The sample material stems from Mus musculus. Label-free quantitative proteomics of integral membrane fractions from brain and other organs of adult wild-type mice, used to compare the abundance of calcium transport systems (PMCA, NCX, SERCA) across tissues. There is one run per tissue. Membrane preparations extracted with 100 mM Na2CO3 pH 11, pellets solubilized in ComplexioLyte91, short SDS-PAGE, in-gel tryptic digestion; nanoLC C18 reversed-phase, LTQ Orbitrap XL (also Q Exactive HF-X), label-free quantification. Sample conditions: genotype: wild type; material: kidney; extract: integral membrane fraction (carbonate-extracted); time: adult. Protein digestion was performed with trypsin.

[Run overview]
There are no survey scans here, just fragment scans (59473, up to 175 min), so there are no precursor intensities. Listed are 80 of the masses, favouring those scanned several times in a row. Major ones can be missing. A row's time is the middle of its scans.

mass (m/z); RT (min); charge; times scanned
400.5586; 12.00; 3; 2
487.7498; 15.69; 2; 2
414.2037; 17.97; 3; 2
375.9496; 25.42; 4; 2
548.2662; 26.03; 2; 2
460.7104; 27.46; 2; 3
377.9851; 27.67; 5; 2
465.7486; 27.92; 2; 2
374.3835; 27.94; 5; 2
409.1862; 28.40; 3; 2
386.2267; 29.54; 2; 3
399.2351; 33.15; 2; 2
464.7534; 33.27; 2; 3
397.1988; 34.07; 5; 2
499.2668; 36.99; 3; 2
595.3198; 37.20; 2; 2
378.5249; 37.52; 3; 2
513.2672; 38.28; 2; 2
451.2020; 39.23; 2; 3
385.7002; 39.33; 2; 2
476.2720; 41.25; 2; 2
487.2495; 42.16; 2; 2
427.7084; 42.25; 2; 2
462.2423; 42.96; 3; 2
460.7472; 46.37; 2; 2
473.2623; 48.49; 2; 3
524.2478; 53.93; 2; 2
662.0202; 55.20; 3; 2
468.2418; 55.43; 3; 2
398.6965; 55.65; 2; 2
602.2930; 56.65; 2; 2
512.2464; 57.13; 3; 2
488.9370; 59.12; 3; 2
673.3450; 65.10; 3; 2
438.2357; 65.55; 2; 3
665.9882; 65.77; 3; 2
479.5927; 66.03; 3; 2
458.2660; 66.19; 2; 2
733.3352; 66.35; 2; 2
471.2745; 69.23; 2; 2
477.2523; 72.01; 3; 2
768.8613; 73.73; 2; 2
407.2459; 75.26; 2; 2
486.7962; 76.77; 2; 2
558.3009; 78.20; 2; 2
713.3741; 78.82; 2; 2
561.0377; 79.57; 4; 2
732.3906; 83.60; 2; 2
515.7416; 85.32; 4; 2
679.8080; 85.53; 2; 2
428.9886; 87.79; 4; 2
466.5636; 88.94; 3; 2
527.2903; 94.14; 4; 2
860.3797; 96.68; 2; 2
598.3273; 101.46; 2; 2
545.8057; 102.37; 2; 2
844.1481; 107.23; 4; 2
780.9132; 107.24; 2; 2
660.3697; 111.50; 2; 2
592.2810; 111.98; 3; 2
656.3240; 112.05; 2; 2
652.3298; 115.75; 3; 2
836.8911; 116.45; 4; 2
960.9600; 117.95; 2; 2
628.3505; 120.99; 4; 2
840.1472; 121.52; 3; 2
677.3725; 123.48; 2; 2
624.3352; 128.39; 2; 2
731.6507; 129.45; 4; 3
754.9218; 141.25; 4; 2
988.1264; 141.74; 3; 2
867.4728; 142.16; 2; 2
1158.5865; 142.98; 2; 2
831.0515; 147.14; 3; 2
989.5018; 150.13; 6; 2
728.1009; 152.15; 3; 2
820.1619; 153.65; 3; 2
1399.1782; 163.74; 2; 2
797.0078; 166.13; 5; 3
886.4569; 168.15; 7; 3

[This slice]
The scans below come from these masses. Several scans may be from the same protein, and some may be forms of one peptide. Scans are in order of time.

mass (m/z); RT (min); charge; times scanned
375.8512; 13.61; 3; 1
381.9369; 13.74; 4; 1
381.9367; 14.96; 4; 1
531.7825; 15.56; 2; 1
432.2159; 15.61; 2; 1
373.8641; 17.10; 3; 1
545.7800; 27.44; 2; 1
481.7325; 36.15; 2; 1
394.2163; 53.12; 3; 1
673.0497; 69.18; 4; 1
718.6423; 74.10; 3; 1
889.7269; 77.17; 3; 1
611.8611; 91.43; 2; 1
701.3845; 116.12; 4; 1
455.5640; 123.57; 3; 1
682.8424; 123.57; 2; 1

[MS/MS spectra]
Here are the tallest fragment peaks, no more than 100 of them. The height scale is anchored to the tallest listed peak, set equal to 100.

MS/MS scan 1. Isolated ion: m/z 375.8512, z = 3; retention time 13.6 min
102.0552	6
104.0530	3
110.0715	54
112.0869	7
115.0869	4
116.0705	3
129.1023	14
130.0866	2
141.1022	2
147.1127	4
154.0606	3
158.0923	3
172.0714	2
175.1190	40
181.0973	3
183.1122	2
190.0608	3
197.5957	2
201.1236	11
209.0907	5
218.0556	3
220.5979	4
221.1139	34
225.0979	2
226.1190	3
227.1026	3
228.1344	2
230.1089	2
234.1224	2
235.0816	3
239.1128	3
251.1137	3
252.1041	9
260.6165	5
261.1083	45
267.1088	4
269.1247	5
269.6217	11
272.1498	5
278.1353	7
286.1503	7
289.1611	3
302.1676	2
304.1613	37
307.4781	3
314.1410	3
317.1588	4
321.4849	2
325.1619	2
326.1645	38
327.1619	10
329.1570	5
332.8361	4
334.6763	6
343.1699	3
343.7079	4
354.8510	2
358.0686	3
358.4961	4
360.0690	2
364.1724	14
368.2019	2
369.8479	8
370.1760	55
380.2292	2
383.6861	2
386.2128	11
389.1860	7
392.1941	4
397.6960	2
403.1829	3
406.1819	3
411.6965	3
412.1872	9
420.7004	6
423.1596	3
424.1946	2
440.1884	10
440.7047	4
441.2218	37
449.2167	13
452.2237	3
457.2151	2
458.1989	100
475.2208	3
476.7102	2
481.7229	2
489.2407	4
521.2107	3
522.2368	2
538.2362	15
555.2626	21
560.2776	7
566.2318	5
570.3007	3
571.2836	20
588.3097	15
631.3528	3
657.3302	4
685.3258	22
Proposed sequence: ERGDINHER - very high, 99%
Protein: Sodium/potassium-transporting ATPase subunit beta-1 (Atp1b1, P14094)
Explained peaks: 102.0552 (a1), 110.0715 (imm(H)), 112.0869 (imm(R-NH3)), 158.0923 (y1-NH3), 175.1190 (y1), 220.5979 (b4-H2O++), 221.1139 (y3++), 228.1344 (int(IN)), 239.1128 (int(HE-CO)), 267.1088 (int(HE)), 269.1247 (b2-NH3), 269.6217 (y4-NH3++), 278.1353 (y4++), 286.1503 (b2), 304.1613 (y2), 325.1619 (b3-H2O), 326.1645 (y5-NH3++), 329.1570 (int(RGD)), 332.8361 (y8+++), 334.6763 (y5++), 343.1699 (b3), 369.8479 (precursor-H2O+++), 370.1760 (precursor-NH3+++), 392.1941 (y6++), 403.1829 (b7-NH3++), 411.6965 (b7++), 412.1872 (y7-NH3++), 420.7004 (y7++), 424.1946 (y3-NH3), 440.1884 (b4-H2O), 441.2218 (y3), 458.1989 (b4), 538.2362 (y4-NH3), 555.2626 (y4), 571.2836 (b5), 657.3302 (a6), 685.3258 (b6)

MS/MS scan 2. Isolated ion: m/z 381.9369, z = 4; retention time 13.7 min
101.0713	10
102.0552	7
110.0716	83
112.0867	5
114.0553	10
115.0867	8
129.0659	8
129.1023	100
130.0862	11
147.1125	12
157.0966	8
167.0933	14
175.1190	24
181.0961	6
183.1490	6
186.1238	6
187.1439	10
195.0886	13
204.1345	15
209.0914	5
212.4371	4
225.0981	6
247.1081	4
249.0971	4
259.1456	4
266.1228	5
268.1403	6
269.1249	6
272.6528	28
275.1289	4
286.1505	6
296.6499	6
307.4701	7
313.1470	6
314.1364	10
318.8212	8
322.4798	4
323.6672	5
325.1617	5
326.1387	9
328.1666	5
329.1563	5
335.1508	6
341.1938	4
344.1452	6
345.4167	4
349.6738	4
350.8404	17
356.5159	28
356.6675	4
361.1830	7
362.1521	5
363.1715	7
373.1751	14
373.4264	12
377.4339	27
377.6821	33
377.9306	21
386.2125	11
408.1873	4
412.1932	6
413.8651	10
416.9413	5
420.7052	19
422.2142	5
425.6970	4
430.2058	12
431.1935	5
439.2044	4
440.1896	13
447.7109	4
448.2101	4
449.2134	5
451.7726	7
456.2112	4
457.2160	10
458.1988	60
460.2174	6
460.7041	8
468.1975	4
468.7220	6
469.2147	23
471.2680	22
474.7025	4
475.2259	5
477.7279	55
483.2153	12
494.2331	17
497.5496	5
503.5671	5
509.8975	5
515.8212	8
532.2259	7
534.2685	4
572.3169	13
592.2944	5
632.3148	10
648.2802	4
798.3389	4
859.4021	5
Against scan 1, this peptide measures about 399.19 Da heavier. Shared peaks include scan 1's b2, b4 and y1. Moved by the same mass, divided by the ion's charge: that scan's y3++ to 420.7052 (y6++ here), y4++ to 477.7279 (y7++ here), y5++ to 534.2685 (y8++ here).
Proposed sequence: ERGDINH(cam)ERGER - moderate, 70%; else another sequence or form - very low, 30%
Protein: Sodium/potassium-transporting ATPase subunit beta-1 (Atp1b1, P14094), if the peptide is right
Explained peaks: 102.0552 (a1), 110.0716 (imm(H)), 112.0867 (imm(R-NH3)), 175.1190 (y1), 181.0961 (y3++), 259.1456 (y4++), 268.1403 (b2-H2O), 269.1249 (b2-NH3), 286.1505 (b2), 318.8212 (y7+++), 323.6672 (y5++), 325.1617 (b3-H2O), 329.1563 (int(RGD)), 349.6738 (y11++++), 356.5159 (y8+++), 361.1830 (y3), 377.4339 (precursor-H2O++++), 377.6821 (precursor-NH3++++), 377.9306 (precursor-NH3++++ 13C), 412.1932 (y6-NH3++), 413.8651 (y10+++), 420.7052 (y6++), 422.2142 (int(INH(cam))), 430.2058 (a4), 440.1896 (b4-H2O), 458.1988 (b4), 468.7220 (y7-H2O++), 469.2147 (y7-NH3++), 477.7279 (y7++), 534.2685 (y8++)

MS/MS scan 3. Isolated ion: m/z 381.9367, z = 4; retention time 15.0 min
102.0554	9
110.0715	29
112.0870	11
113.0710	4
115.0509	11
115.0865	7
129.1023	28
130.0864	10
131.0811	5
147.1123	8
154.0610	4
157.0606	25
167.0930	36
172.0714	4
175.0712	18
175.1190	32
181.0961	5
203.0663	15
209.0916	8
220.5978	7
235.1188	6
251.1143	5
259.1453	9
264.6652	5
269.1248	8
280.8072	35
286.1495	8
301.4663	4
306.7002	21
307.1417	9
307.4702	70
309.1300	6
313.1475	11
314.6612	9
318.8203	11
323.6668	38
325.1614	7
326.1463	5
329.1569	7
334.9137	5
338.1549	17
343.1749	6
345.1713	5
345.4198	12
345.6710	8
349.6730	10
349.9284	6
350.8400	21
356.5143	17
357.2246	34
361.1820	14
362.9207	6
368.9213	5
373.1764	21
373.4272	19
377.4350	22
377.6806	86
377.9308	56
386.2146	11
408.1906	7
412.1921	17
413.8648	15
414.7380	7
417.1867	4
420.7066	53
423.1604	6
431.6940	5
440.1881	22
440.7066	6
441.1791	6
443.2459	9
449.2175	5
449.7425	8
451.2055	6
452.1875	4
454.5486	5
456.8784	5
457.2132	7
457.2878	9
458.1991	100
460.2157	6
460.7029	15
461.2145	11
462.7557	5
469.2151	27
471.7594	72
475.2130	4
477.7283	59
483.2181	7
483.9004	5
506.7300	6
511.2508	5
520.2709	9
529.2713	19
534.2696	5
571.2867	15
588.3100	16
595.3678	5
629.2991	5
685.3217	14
Relative to scan 1, the neutral mass is about 399.19 Da heavier. Shared peaks include scan 1's b2, b3, b4, b5, b6 and y1. Shifted by that mass, divided by the ion's charge: scan 1's y3++ to 420.7066 (y6++ here), y4++ to 477.7283 (y7++ here), y5++ to 534.2696 (y8++ here).
Proposed sequence: ERGDINH(cam)ERGER - moderate, 75%; else another sequence or form - very low, 25%
Protein: Sodium/potassium-transporting ATPase subunit beta-1 (Atp1b1, P14094), if the peptide is right
Explained peaks: 102.0554 (a1), 110.0715 (imm(H)), 112.0870 (imm(R-NH3)), 175.1190 (y1), 181.0961 (y3++), 220.5978 (b4-H2O++), 259.1453 (y4++), 269.1248 (b2-NH3), 280.8072 (y6+++), 286.1495 (b2), 309.1300 (int(NH(cam))), 314.6612 (y5-H2O++), 318.8203 (y7+++), 323.6668 (y5++), 325.1614 (b3-H2O), 326.1463 (b3-NH3), 329.1569 (int(RGD)), 343.1749 (b3), 349.6730 (y11++++), 356.5143 (y8+++), 361.1820 (y3), 377.4350 (precursor-H2O++++), 377.6806 (precursor-NH3++++), 377.9308 (precursor-NH3++++ 13C), 412.1921 (y6-NH3++), 413.8648 (y10+++), 420.7066 (y6++), 431.6940 (b7-NH3++), 440.1881 (b4-H2O), 458.1991 (b4), 469.2151 (y7-NH3++), 477.7283 (y7++), 534.2696 (y8++), 571.2867 (b5), 629.2991 (y5-NH3), 685.3217 (b6)

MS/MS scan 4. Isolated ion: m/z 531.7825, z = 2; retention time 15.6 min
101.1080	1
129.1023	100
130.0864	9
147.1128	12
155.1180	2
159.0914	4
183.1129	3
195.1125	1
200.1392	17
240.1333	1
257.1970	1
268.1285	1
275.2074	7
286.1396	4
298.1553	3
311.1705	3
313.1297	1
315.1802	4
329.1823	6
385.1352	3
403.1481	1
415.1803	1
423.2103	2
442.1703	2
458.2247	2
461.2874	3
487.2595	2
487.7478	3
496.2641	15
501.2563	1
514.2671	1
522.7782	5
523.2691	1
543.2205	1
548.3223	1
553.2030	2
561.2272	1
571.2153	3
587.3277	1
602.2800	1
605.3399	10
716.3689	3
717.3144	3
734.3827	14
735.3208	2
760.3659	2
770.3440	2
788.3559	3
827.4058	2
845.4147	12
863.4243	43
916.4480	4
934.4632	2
Proposed sequence: AKEEGSWKK - very high, 99%
Protein: Sodium/potassium-transporting ATPase subunit beta-1 (Atp1b1, P14094)
Explained peaks: 101.1080 (imm(K)), 129.1023 (y1-H2O), 130.0864 (y1-NH3), 147.1128 (y1), 159.0914 (imm(W)), 183.1129 (b2-NH3), 200.1392 (b2), 257.1970 (y2-H2O), 275.2074 (y2), 311.1705 (b3-H2O), 315.1802 (int(WK)), 329.1823 (b3), 403.1481 (int(EEGS)), 423.2103 (y7-H2O++), 458.2247 (b4), 461.2874 (y3), 487.2595 (y8-H2O++), 487.7478 (y8-NH3++), 496.2641 (y8++), 522.7782 (precursor-H2O++), 523.2691 (precursor-NH3++), 548.3223 (y4), 587.3277 (y5-H2O), 602.2800 (b6), 605.3399 (y5), 716.3689 (y6-H2O), 734.3827 (y6), 760.3659 (a7), 770.3440 (b7-H2O), 788.3559 (b7), 845.4147 (y7-H2O), 863.4243 (y7), 916.4480 (b8)

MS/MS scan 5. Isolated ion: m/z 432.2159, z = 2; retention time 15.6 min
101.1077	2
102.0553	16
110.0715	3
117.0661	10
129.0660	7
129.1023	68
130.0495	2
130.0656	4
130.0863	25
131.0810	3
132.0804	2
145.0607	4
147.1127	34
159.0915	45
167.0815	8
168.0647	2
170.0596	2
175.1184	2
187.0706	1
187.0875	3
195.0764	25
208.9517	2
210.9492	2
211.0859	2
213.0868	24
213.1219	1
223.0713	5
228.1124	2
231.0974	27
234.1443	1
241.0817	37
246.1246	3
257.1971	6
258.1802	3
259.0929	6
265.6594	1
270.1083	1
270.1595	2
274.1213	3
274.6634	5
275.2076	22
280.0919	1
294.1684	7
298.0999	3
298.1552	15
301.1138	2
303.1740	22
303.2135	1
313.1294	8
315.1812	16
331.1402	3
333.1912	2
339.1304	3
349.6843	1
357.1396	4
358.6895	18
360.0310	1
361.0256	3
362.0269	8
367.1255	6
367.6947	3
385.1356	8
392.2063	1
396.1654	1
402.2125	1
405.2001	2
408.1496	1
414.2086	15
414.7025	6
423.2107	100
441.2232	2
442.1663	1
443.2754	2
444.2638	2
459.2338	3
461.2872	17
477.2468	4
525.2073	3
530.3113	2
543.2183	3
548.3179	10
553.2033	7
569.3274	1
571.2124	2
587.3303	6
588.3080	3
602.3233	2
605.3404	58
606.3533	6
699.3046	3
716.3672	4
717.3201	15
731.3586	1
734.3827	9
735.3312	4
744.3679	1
Against scan 4, the neutral mass is about 199.13 Da lighter. The peaks in common include that scan's y1, y2, y3, y4, y5 and y6. Moved by the same mass: that scan's b4 to 259.0929 (b2 here), b8 to 717.3201 (b6 here).
Proposed sequence: EEGSWKK - very high, 99%
Protein: Sodium/potassium-transporting ATPase subunit beta-1 (Atp1b1, P14094)
Explained peaks: 101.1077 (imm(K)), 102.0553 (a1), 117.0661 (int(GS-CO)), 129.1023 (y1-H2O), 130.0863 (y1-NH3), 145.0607 (int(GS)), 147.1127 (y1), 159.0915 (imm(W)), 187.0706 (int(EG)), 231.0974 (a2), 241.0817 (b2-H2O), 257.1971 (y2-H2O), 258.1802 (y2-NH3), 259.0929 (b2), 265.6594 (y4-H2O++), 274.6634 (y4++), 275.2076 (y2), 294.1684 (y5-H2O++), 298.0999 (b3-H2O), 303.1740 (y5++), 313.1294 (int(GSW-H2O)), 315.1812 (int(WK)), 331.1402 (int(GSW)), 358.6895 (y6-H2O++), 367.6947 (y6++), 385.1356 (b4-H2O), 402.2125 (int(SWK)), 423.2107 (precursor-H2O++), 443.2754 (y3-H2O), 444.2638 (y3-NH3), 459.2338 (int(GSWK)), 461.2872 (y3), 530.3113 (y4-H2O), 548.3179 (y4), 571.2124 (b5-H2O), 587.3303 (y5-H2O), 588.3080 (y5-NH3), 605.3404 (y5), 699.3046 (b6-H2O), 716.3672 (y6-H2O), 717.3201 (b6), 734.3827 (y6)

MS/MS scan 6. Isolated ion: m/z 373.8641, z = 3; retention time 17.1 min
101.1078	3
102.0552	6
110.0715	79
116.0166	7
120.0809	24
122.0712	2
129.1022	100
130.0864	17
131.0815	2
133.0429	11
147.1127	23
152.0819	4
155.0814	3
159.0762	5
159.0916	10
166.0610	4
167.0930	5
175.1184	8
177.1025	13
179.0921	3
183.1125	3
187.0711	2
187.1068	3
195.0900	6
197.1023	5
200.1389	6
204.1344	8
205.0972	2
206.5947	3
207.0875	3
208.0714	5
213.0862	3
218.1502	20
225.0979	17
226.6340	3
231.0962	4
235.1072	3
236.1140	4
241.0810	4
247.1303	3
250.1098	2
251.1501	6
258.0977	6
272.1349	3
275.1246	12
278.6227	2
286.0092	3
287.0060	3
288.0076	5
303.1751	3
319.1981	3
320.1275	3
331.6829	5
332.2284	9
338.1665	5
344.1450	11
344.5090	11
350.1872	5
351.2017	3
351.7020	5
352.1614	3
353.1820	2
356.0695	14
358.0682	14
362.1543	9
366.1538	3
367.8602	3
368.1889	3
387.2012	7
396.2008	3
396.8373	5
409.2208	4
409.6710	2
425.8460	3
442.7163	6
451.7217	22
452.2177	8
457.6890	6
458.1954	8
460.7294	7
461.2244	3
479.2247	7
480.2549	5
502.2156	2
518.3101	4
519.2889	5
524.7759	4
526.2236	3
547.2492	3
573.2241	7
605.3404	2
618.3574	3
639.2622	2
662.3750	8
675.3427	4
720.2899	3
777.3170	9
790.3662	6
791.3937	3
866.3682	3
Relative to scan 4, this peptide measures about 57.02 Da heavier. Recurring here: scan 4's b2 and y1. Moved by the same mass: scan 4's y2 to 332.2284, y3 to 518.3101, y4 to 605.3404, y5 to 662.3750, y6 to 791.3937.
Proposed sequence: AKEEGSWK(cam)K - moderate, 75%; else another sequence or form - very low, 25%
Protein: Sodium/potassium-transporting ATPase subunit beta-1 (Atp1b1, P14094), if the peptide is right
Explained peaks: 101.1078 (imm(K)), 102.0552 (imm(E)), 129.1022 (y1-H2O), 130.0864 (y1-NH3), 147.1127 (y1), 159.0916 (imm(W)), 183.1125 (b2-NH3), 200.1389 (b2), 303.1751 (y4++), 331.6829 (y5++), 332.2284 (y2), 350.1872 (y8+++), 367.8602 (precursor-H2O+++), 368.1889 (precursor-NH3+++), 387.2012 (y6-H2O++), 396.2008 (y6++), 451.7217 (y7-H2O++), 452.2177 (y7-NH3++), 460.7294 (y7++), 518.3101 (y3), 524.7759 (y8++), 605.3404 (y4), 662.3750 (y5), 791.3937 (y6)

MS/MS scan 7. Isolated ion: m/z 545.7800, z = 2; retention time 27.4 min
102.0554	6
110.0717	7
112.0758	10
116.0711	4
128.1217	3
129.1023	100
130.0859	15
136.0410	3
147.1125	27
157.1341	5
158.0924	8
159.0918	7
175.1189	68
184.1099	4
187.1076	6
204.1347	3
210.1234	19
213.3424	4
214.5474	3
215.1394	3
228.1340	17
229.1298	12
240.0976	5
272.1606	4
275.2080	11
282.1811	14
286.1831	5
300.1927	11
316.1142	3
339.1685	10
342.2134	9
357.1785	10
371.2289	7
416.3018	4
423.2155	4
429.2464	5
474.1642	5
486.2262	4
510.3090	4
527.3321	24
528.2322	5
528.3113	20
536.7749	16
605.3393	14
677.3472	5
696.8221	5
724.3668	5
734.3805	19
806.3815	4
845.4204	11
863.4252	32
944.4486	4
Against scan 4, this peptide measures about 27.99 Da heavier. Recurring here: that scan's y1, y2, y5, y6 and y7. Shifted by that mass: scan 4's b2 to 228.1340, b3 to 357.1785, b8 to 944.4486.
Proposed sequence: (fo)-AKEEGSWKK - moderate, 80%; else another sequence or form - very low, 20%
Protein: Sodium/potassium-transporting ATPase subunit beta-1 (Atp1b1, P14094), if the peptide is right
Explained peaks: 102.0554 (imm(E)), 129.1023 (y1-H2O), 130.0859 (y1-NH3), 147.1125 (y1), 159.0918 (imm(W)), 210.1234 (b2-H2O), 228.1340 (b2), 275.2080 (y2), 316.1142 (int(EEG)), 339.1685 (b3-H2O), 357.1785 (b3), 423.2155 (y7-H2O++), 536.7749 (precursor-H2O++), 605.3393 (y5), 734.3805 (y6), 845.4204 (y7-H2O), 863.4252 (y7), 944.4486 (b8)

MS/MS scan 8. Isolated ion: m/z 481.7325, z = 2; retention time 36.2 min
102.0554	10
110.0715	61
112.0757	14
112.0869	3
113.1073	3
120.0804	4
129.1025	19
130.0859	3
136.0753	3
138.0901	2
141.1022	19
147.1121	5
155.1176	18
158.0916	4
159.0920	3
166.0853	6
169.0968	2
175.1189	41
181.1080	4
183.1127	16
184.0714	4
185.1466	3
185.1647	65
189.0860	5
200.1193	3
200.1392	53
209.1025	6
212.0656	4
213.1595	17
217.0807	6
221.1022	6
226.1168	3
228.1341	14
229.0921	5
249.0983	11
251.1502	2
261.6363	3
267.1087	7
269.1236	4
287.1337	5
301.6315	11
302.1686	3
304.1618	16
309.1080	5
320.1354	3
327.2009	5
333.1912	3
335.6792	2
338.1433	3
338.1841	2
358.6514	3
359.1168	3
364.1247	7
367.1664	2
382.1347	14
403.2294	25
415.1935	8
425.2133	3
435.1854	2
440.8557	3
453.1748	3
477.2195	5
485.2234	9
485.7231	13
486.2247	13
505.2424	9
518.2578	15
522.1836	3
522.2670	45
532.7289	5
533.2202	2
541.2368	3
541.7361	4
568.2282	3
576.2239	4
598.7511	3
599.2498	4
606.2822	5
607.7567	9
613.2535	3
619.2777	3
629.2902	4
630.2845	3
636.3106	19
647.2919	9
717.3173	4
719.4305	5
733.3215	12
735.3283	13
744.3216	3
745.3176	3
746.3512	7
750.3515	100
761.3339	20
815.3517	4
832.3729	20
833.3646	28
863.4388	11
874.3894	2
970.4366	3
Proposed sequence: AK(fo)EEGSWK - very low, 25%; else (fo)-AKEEGSWK - very low, 15%; else another sequence or form - low, 60%
Too few site-determining ions to place the modification firmly.
Protein: Sodium/potassium-transporting ATPase subunit beta-1 (Atp1b1, P14094), if the peptide is right
Explained peaks, assuming the first: 102.0554 (imm(E)), 129.1025 (y1-H2O), 130.0859 (y1-NH3), 147.1121 (y1), 159.0920 (imm(W)), 200.1392 (a2), 228.1341 (b2), 333.1912 (y2), 486.2247 (b4), 606.2822 (y5), 613.2535 (b6-NH3), 717.3173 (y6-H2O), 735.3283 (y6), 874.3894 (y7-NH3)

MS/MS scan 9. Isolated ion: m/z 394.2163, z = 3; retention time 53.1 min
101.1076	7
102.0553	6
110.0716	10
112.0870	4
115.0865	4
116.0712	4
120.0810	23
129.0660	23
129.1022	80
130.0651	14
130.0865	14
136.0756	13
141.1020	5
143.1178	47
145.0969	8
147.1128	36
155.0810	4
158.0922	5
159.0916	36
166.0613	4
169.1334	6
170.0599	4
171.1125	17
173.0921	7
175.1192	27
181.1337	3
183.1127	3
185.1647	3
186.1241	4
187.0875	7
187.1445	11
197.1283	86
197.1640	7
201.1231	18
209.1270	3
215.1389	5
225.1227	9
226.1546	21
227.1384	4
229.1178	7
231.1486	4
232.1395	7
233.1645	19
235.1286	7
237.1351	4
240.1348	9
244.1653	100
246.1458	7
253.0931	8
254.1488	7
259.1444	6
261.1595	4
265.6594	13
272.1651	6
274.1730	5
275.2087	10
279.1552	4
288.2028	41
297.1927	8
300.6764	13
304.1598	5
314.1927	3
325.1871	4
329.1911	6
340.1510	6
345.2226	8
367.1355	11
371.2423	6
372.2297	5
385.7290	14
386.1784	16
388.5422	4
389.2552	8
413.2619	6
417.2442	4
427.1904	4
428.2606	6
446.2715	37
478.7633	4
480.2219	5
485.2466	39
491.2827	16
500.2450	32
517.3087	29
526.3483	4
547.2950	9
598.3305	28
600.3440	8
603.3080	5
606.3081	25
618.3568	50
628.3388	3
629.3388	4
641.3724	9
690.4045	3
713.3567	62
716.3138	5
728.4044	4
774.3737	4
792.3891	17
Proposed sequence: KFIWN(deam)SEKK - moderate, 65%; else another sequence or form - very low, 35%
Protein: Sodium/potassium-transporting ATPase subunit beta-1 (Atp1b1, P14094), if the peptide is right
Explained peaks: 101.1076 (a1), 102.0553 (imm(E)), 120.0810 (imm(F)), 129.1022 (y1-H2O), 130.0865 (y1-NH3), 147.1128 (y1), 159.0916 (imm(W)), 186.1241 (b3-H2O++), 246.1458 (y4++), 259.1444 (b2-NH3), 275.2087 (y2), 371.2423 (b3-H2O), 372.2297 (b3-NH3), 388.5422 (precursor-NH3+++), 389.2552 (b3), 491.2827 (y4), 606.3081 (y5), 774.3737 (y6-H2O), 792.3891 (y6)

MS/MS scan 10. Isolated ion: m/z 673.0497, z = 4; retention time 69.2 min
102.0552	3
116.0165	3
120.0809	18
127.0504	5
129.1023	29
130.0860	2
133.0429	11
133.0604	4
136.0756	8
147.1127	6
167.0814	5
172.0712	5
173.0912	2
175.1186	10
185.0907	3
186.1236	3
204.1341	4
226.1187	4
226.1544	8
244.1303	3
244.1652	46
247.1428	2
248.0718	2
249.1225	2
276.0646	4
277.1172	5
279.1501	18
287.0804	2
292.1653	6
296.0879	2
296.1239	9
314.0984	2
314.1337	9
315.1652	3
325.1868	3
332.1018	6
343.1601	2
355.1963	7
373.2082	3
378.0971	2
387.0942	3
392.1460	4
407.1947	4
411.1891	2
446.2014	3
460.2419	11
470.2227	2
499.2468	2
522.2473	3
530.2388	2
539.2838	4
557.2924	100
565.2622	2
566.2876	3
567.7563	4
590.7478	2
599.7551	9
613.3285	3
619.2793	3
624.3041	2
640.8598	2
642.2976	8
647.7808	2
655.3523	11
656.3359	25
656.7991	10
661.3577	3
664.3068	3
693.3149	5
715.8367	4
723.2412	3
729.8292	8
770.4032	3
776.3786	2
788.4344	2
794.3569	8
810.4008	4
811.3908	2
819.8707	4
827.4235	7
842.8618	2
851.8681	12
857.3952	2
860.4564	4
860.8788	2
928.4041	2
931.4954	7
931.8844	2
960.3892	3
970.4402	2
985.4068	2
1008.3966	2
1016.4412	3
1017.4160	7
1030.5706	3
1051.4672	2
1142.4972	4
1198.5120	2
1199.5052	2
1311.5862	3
Proposed sequence: YKDSAQKDDM(ox)IFEDC(cam)GNVPSEPK - very high, 99%
Protein: Sodium/potassium-transporting ATPase subunit beta-1 (Atp1b1, P14094)
Explained peaks: 102.0552 (imm(E)), 120.0809 (imm(F)), 129.1023 (y1-H2O), 130.0860 (y1-NH3), 133.0429 (imm(C(cam))), 136.0756 (imm(Y)), 147.1127 (y1), 167.0814 (int(PS-H2O)), 172.0712 (int(GN)), 185.0907 (int(PS)), 226.1544 (y2-H2O), 244.1303 (int(KD)), 244.1652 (y2), 248.0718 (int(DC(cam)-CO)), 249.1225 (int(FE-CO)), 276.0646 (int(DC(cam))), 277.1172 (int(FE)), 279.1501 (y5++), 292.1653 (b2), 296.1239 (int(PSE-H2O)), 314.1337 (int(PSE)), 332.1018 (int(C(cam)GN)), 355.1963 (y3-H2O), 373.2082 (y3), 378.0971 (int(DDM(ox))), 392.1460 (int(FED)), 407.1947 (b3), 411.1891 (int(PSEP)), 460.2419 (y4), 539.2838 (y5-H2O), 557.2924 (y5), 565.2622 (b5), 590.7478 (b10-H2O++), 599.7551 (b10++), 647.7808 (b11-NH3++), 693.3149 (b6), 729.8292 (b12++), 770.4032 (y7), 794.3569 (b13++), 810.4008 (y8-NH3), 819.8707 (y14++), 827.4235 (y8), 842.8618 (b14-H2O++), 851.8681 (b14++), 931.8844 (b15++), 960.3892 (b16++), 970.4402 (y9-NH3), 1008.3966 (b17-H2O++), 1017.4160 (b17++), 1051.4672 (b9), 1198.5120 (b10), 1199.5052 (y21++), 1311.5862 (b11)

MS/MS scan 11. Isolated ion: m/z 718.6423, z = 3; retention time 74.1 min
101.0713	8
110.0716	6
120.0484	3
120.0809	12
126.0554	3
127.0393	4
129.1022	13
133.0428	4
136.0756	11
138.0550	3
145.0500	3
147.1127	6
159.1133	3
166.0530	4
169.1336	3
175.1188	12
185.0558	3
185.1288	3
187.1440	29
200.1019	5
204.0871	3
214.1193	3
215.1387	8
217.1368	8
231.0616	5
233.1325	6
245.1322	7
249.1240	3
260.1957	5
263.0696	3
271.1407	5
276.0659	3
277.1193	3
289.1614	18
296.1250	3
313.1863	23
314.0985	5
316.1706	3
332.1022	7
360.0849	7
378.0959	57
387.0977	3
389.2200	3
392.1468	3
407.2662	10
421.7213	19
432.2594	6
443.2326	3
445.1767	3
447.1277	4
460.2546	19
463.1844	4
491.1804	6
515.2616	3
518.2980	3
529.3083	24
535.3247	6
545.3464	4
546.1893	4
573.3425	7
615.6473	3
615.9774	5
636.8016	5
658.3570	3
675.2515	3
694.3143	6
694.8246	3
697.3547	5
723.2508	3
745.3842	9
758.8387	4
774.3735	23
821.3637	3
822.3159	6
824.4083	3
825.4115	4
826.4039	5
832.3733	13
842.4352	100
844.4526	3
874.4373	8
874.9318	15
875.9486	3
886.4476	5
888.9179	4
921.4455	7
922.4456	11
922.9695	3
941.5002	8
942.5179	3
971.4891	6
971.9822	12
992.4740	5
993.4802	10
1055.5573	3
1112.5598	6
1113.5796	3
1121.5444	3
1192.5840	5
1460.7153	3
Proposed sequence: DDM(ox)IFEDC(cam)GNVPSEPKER - very high, 99%
Protein: Sodium/potassium-transporting ATPase subunit beta-1 (Atp1b1, P14094)
Explained peaks: 120.0809 (imm(F)), 133.0428 (imm(C(cam))), 175.1188 (y1), 231.0616 (b2), 271.1407 (int(GNV)), 314.0985 (b3-CH4SO), 332.1022 (int(C(cam)GN)), 360.0849 (b3-H2O), 378.0959 (b3), 392.1468 (int(FED)), 421.7213 (y7++), 432.2594 (y3), 447.1277 (int(DC(cam)GN)), 463.1844 (a4), 491.1804 (b4), 529.3083 (y4), 636.8016 (y11++), 658.3570 (y5), 694.3143 (y12++), 745.3842 (y6), 758.8387 (y13++), 825.4115 (y7-NH3), 832.3733 (y14++), 842.4352 (y7), 888.9179 (y15++), 941.5002 (y8), 1055.5573 (y9), 1112.5598 (y10)

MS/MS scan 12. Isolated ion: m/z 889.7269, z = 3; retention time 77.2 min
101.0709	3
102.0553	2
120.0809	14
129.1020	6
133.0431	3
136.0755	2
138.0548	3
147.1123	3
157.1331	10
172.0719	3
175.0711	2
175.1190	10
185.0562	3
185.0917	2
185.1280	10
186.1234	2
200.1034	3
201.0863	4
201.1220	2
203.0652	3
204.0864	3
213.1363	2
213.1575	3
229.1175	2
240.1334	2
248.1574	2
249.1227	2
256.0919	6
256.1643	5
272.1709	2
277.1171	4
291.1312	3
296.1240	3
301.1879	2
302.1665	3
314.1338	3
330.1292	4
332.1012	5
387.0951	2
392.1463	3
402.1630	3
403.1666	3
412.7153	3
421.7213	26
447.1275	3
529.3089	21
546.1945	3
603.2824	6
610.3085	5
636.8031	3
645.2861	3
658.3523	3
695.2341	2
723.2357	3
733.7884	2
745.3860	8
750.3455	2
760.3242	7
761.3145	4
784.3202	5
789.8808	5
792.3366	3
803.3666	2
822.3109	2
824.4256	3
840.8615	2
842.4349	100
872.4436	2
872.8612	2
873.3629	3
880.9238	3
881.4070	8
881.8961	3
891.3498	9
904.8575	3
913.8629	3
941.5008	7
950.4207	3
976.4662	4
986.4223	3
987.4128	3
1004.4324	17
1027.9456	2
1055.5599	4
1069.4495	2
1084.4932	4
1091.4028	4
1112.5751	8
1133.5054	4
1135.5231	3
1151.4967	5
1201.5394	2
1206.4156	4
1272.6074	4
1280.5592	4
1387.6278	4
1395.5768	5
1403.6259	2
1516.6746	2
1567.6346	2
Against scan 11, this peptide measures about 513.25 Da heavier. Recurring here: that scan's y5, y6, y7, y7++, y8, y9, y10 and y11++. Moved by the same mass: scan 11's b3 to 891.3498 (b8 here), b4 to 1004.4324 (b9 here).
Proposed sequence: DSAQKDDMIFEDC(cam)GNVPSEPKER - very high, 99%
Protein: Sodium/potassium-transporting ATPase subunit beta-1 (Atp1b1, P14094)
Explained peaks: 101.0709 (imm(Q)), 102.0553 (imm(E)), 120.0809 (imm(F)), 133.0431 (imm(C(cam))), 172.0719 (int(GN)), 175.0711 (a2), 175.1190 (y1), 185.0562 (b2-H2O), 185.0917 (int(PS)), 200.1034 (int(AQ)), 203.0652 (b2), 249.1227 (int(FE-CO)), 256.0919 (b3-H2O), 277.1171 (int(FE)), 296.1240 (int(PSE-H2O)), 314.1338 (int(PSE)), 332.1012 (int(C(cam)GN)), 392.1463 (int(FED)), 402.1630 (b4), 412.7153 (y7-H2O++), 421.7213 (y7++), 447.1275 (int(DC(cam)GN)), 529.3089 (y4), 636.8031 (y11++), 645.2861 (b6), 658.3523 (y5), 745.3860 (y6), 760.3242 (b7), 824.4256 (y7-H2O), 842.4349 (y7), 891.3498 (b8), 904.8575 (b16-NH3++), 941.5008 (y8), 986.4223 (b9-H2O), 987.4128 (b9-NH3), 1004.4324 (b9), 1055.5599 (y9), 1069.4495 (y18++), 1112.5751 (y10), 1133.5054 (y19++), 1151.4967 (b10), 1272.6074 (y11), 1280.5592 (b11), 1387.6278 (y12), 1395.5768 (b12), 1516.6746 (y13)

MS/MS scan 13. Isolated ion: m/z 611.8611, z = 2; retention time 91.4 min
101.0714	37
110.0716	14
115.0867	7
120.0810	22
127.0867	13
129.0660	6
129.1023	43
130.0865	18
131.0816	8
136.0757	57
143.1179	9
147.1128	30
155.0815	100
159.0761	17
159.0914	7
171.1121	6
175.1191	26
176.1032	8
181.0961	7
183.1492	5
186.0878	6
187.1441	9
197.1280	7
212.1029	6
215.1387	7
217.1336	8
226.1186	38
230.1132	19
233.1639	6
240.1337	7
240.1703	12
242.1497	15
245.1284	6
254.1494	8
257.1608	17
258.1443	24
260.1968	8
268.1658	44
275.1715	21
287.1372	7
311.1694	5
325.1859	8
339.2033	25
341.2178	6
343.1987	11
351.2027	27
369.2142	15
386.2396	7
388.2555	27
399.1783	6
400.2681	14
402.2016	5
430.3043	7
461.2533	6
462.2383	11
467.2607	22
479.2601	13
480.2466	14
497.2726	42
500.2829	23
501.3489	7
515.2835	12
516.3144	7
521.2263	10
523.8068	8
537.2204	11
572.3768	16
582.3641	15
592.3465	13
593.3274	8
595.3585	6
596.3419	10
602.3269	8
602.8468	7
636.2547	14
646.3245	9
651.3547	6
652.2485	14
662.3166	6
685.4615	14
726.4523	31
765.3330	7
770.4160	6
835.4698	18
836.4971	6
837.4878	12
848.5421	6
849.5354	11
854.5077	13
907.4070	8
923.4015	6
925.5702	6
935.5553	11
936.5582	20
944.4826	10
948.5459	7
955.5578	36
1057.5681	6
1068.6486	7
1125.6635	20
Proposed sequence: PGLTQIPQIQK - very high, 99%
Protein: Sodium/potassium-transporting ATPase subunit beta-1 (Atp1b1, P14094)
Explained peaks: 101.0714 (imm(Q)), 127.0867 (a2), 129.1023 (y1-H2O), 130.0865 (y1-NH3), 143.1179 (int(GL-CO)), 147.1128 (y1), 155.0815 (b2), 171.1121 (int(GL)), 187.1441 (int(LT-CO)), 197.1280 (int(LT-H2O)), 212.1029 (int(TQ-H2O)), 215.1387 (int(LT)), 226.1186 (int(PQ)), 230.1132 (int(TQ)), 240.1703 (a3), 242.1497 (int(QI)), 257.1608 (y2-H2O), 258.1443 (y2-NH3), 268.1658 (b3), 275.1715 (y2), 325.1859 (int(LTQ-H2O)), 339.2033 (int(QIP)), 341.2178 (a4), 343.1987 (int(LTQ)), 351.2027 (b4-H2O), 369.2142 (b4), 388.2555 (y3), 467.2607 (int(QIPQ)), 479.2601 (b5-H2O), 480.2466 (b5-NH3), 497.2726 (b5), 516.3144 (y4), 592.3465 (b6-H2O), 593.3274 (b6-NH3), 596.3419 (y5-NH3), 726.4523 (y6), 835.4698 (b8), 837.4878 (y7-NH3), 854.5077 (y7), 948.5459 (b9), 955.5578 (y8), 1068.6486 (y9), 1125.6635 (y10)

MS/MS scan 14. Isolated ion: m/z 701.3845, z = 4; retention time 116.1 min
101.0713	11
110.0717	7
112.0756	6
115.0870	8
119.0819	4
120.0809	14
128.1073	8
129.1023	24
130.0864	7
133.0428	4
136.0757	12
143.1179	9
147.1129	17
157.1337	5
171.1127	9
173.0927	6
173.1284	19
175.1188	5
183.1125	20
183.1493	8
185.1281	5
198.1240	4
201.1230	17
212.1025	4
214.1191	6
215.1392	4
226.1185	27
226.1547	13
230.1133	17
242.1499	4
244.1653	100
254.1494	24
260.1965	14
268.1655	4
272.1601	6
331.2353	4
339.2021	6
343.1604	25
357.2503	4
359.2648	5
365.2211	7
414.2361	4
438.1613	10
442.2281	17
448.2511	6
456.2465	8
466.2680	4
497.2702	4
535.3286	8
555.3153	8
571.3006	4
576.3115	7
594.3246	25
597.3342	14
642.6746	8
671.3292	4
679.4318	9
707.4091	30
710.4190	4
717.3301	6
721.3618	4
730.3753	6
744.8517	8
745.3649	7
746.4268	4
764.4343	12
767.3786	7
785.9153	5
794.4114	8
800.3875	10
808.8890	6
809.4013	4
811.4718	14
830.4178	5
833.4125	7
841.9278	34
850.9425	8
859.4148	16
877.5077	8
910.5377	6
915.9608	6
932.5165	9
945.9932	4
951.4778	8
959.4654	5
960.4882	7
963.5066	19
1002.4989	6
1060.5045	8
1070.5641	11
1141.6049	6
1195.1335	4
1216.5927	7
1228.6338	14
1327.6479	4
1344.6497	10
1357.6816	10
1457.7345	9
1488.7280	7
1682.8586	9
Proposed sequence: VAPPGLTQIPQIQK(fo)TEISFRPNDPK - moderate, 70%; else VAPPGLTQIPQIQKT(fo)EISFRPNDPK - very low, 15%; else another sequence or form - very low, 15%
Too few site-determining ions to place the modification firmly.
Protein: Sodium/potassium-transporting ATPase subunit beta-1 (Atp1b1, P14094)
Explained peaks, assuming the first: 101.0713 (imm(Q)), 120.0809 (imm(F)), 129.1023 (y1-H2O), 130.0864 (y1-NH3), 143.1179 (a2), 147.1129 (y1), 171.1127 (b2), 226.1547 (y2-H2O), 244.1653 (y2), 254.1494 (int(GLT-H2O)), 268.1655 (b3), 272.1601 (int(GLT)), 339.2021 (int(QIP)), 365.2211 (b4), 466.2680 (int(PPGLT)), 497.2702 (int(PGLTQ)), 535.3286 (b6), 594.3246 (int(PPGLTQ)), 642.6746 (y16+++), 730.3753 (y12++), 746.4268 (b8-H2O), 764.4343 (b8), 794.4114 (y13++), 850.9425 (y14++), 877.5077 (b9), 960.4882 (y8), 963.5066 (y16++)

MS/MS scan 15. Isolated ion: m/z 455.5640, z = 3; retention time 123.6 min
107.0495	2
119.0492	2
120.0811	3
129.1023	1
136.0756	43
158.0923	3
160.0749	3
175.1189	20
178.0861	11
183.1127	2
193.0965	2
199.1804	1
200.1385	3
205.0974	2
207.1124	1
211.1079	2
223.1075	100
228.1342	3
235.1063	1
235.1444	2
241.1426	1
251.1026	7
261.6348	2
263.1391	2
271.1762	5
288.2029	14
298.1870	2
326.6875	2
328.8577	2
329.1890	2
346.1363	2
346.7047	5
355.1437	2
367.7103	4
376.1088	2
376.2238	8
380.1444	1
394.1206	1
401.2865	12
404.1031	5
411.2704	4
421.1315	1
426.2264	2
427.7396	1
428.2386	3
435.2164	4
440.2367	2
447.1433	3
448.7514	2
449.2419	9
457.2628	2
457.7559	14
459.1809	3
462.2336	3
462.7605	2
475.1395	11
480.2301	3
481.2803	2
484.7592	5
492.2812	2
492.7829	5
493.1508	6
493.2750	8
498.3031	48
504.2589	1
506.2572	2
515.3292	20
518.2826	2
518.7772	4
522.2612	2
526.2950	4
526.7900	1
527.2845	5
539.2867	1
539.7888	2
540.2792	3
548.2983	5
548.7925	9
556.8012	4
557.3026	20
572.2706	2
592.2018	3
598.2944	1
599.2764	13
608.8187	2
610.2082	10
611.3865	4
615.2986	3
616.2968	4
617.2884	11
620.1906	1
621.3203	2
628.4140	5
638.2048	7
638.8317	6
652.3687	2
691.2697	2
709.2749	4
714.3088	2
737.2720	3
Proposed sequence: SYEAYVLNIIR plus an aluminium ion in place of three protons (+23.958 Da), site not determined - high, 90%
Protein: Sodium/potassium-transporting ATPase subunit beta-1 (Atp1b1, P14094)
Explained peaks: 136.0756 (imm(Y)), 158.0923 (y1-NH3), 175.1189 (y1), 200.1385 (int(LN-CO)), 207.1124 (int(AY-CO)), 223.1075 (a2), 228.1342 (int(LN)), 235.1063 (int(AY)), 235.1444 (int(YV-CO)), 251.1026 (b2), 263.1391 (int(YV)), 271.1762 (y2-NH3), 288.2029 (y2), 376.1088 (a3), 376.2238 (int(YVL)), 401.2865 (y3), 404.1031 (b3), 447.1433 (a4), 475.1395 (b4), 498.3031 (y4-NH3), 515.3292 (y4), 548.7925 (y9-H2O++), 610.2082 (a5), 611.3865 (y5-NH3), 620.1906 (b5-H2O), 628.4140 (y5), 638.2048 (b5), 709.2749 (a6), 737.2720 (b6)

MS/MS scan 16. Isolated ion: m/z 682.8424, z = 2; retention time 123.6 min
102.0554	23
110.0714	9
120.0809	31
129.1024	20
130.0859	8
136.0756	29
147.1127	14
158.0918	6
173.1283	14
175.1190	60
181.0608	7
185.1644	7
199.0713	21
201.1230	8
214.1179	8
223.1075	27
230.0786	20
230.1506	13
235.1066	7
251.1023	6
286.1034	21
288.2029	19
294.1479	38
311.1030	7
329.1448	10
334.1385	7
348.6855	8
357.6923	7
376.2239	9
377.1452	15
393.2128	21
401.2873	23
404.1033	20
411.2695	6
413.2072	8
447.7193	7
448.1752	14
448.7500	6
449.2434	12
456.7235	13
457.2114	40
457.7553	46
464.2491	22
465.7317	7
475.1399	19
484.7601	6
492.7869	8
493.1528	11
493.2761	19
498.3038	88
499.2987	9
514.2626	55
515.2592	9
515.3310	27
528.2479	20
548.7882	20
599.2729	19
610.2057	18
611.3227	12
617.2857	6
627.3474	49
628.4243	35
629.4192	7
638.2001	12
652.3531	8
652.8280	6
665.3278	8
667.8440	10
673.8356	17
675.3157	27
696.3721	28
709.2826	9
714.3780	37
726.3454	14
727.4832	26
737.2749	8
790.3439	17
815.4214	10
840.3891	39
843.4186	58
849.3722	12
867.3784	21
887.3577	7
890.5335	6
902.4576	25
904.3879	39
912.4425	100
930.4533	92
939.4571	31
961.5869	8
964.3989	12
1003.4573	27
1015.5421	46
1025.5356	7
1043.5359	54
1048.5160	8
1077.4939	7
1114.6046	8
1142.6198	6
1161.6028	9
Same neutral mass as scan 15, at another charge and at about the same time. The peaks in common include scan 15's b3, b4, b5, b6, y1, y2, y3 and y4.
Proposed sequence: SYEAYVLNIIR with an aluminium ion in place of three protons (+23.958 Da); the site is not settled - high, 90%
Protein: Sodium/potassium-transporting ATPase subunit beta-1 (Atp1b1, P14094)
Explained peaks: 136.0756 (imm(Y)), 158.0918 (y1-NH3), 175.1190 (y1), 223.1075 (a2), 251.1023 (b2), 288.2029 (y2), 376.2239 (int(YVL)), 401.2873 (y3), 404.1033 (b3), 475.1399 (b4), 498.3038 (y4-NH3), 515.3310 (y4), 548.7882 (y9-H2O++), 610.2057 (a5), 638.2001 (b5), 673.8356 (precursor-H2O++), 709.2826 (a6), 727.4832 (y6), 737.2749 (b6), 961.5869 (y8), 964.3989 (b8), 1077.4939 (b9)

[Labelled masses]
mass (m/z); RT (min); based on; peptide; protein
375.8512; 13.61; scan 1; ERGDINHER; Atp1b1
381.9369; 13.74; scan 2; ERGDINH(cam)ERGER (uncertain); Atp1b1, if the peptide is right
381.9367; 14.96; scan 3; ERGDINH(cam)ERGER (uncertain); Atp1b1, if the peptide is right
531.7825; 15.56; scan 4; AKEEGSWKK; Atp1b1
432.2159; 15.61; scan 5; EEGSWKK; Atp1b1
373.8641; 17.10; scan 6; AKEEGSWK(cam)K (uncertain); Atp1b1, if the peptide is right
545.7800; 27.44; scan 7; (fo)-AKEEGSWKK (uncertain); Atp1b1, if the peptide is right
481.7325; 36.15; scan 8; AK(fo)EEGSWK (only a guess); Atp1b1, if the peptide is right
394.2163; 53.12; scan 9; KFIWN(deam)SEKK (uncertain); Atp1b1, if the peptide is right
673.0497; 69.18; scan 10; YKDSAQKDDM(ox)IFEDC(cam)GNVPSEPK; Atp1b1
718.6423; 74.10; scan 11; DDM(ox)IFEDC(cam)GNVPSEPKER; Atp1b1
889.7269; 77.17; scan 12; DSAQKDDMIFEDC(cam)GNVPSEPKER; Atp1b1
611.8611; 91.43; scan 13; PGLTQIPQIQK; Atp1b1
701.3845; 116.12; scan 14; VAPPGLTQIPQIQK(fo)TEISFRPNDPK (site uncertain); Atp1b1
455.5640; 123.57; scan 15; SYEAYVLNIIR and an aluminium ion in place of three protons (+23.958 Da), position not fixed by the fragments; Atp1b1
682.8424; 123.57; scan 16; SYEAYVLNIIR + an aluminium ion in place of three protons (+23.958 Da) (site open); Atp1b1

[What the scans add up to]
- Scans 1, 4, 5, 10, 11, 12, 13, 14, 15 and 16: 9 peptides of Sodium/potassium-transporting ATPase subunit beta-1 (Atp1b1, P14094). These scans cover residues 6-14, 72-107 and 112-143 of its 304 residues. Scans 2, 3, 6, 7, 8 and 9 may belong here too.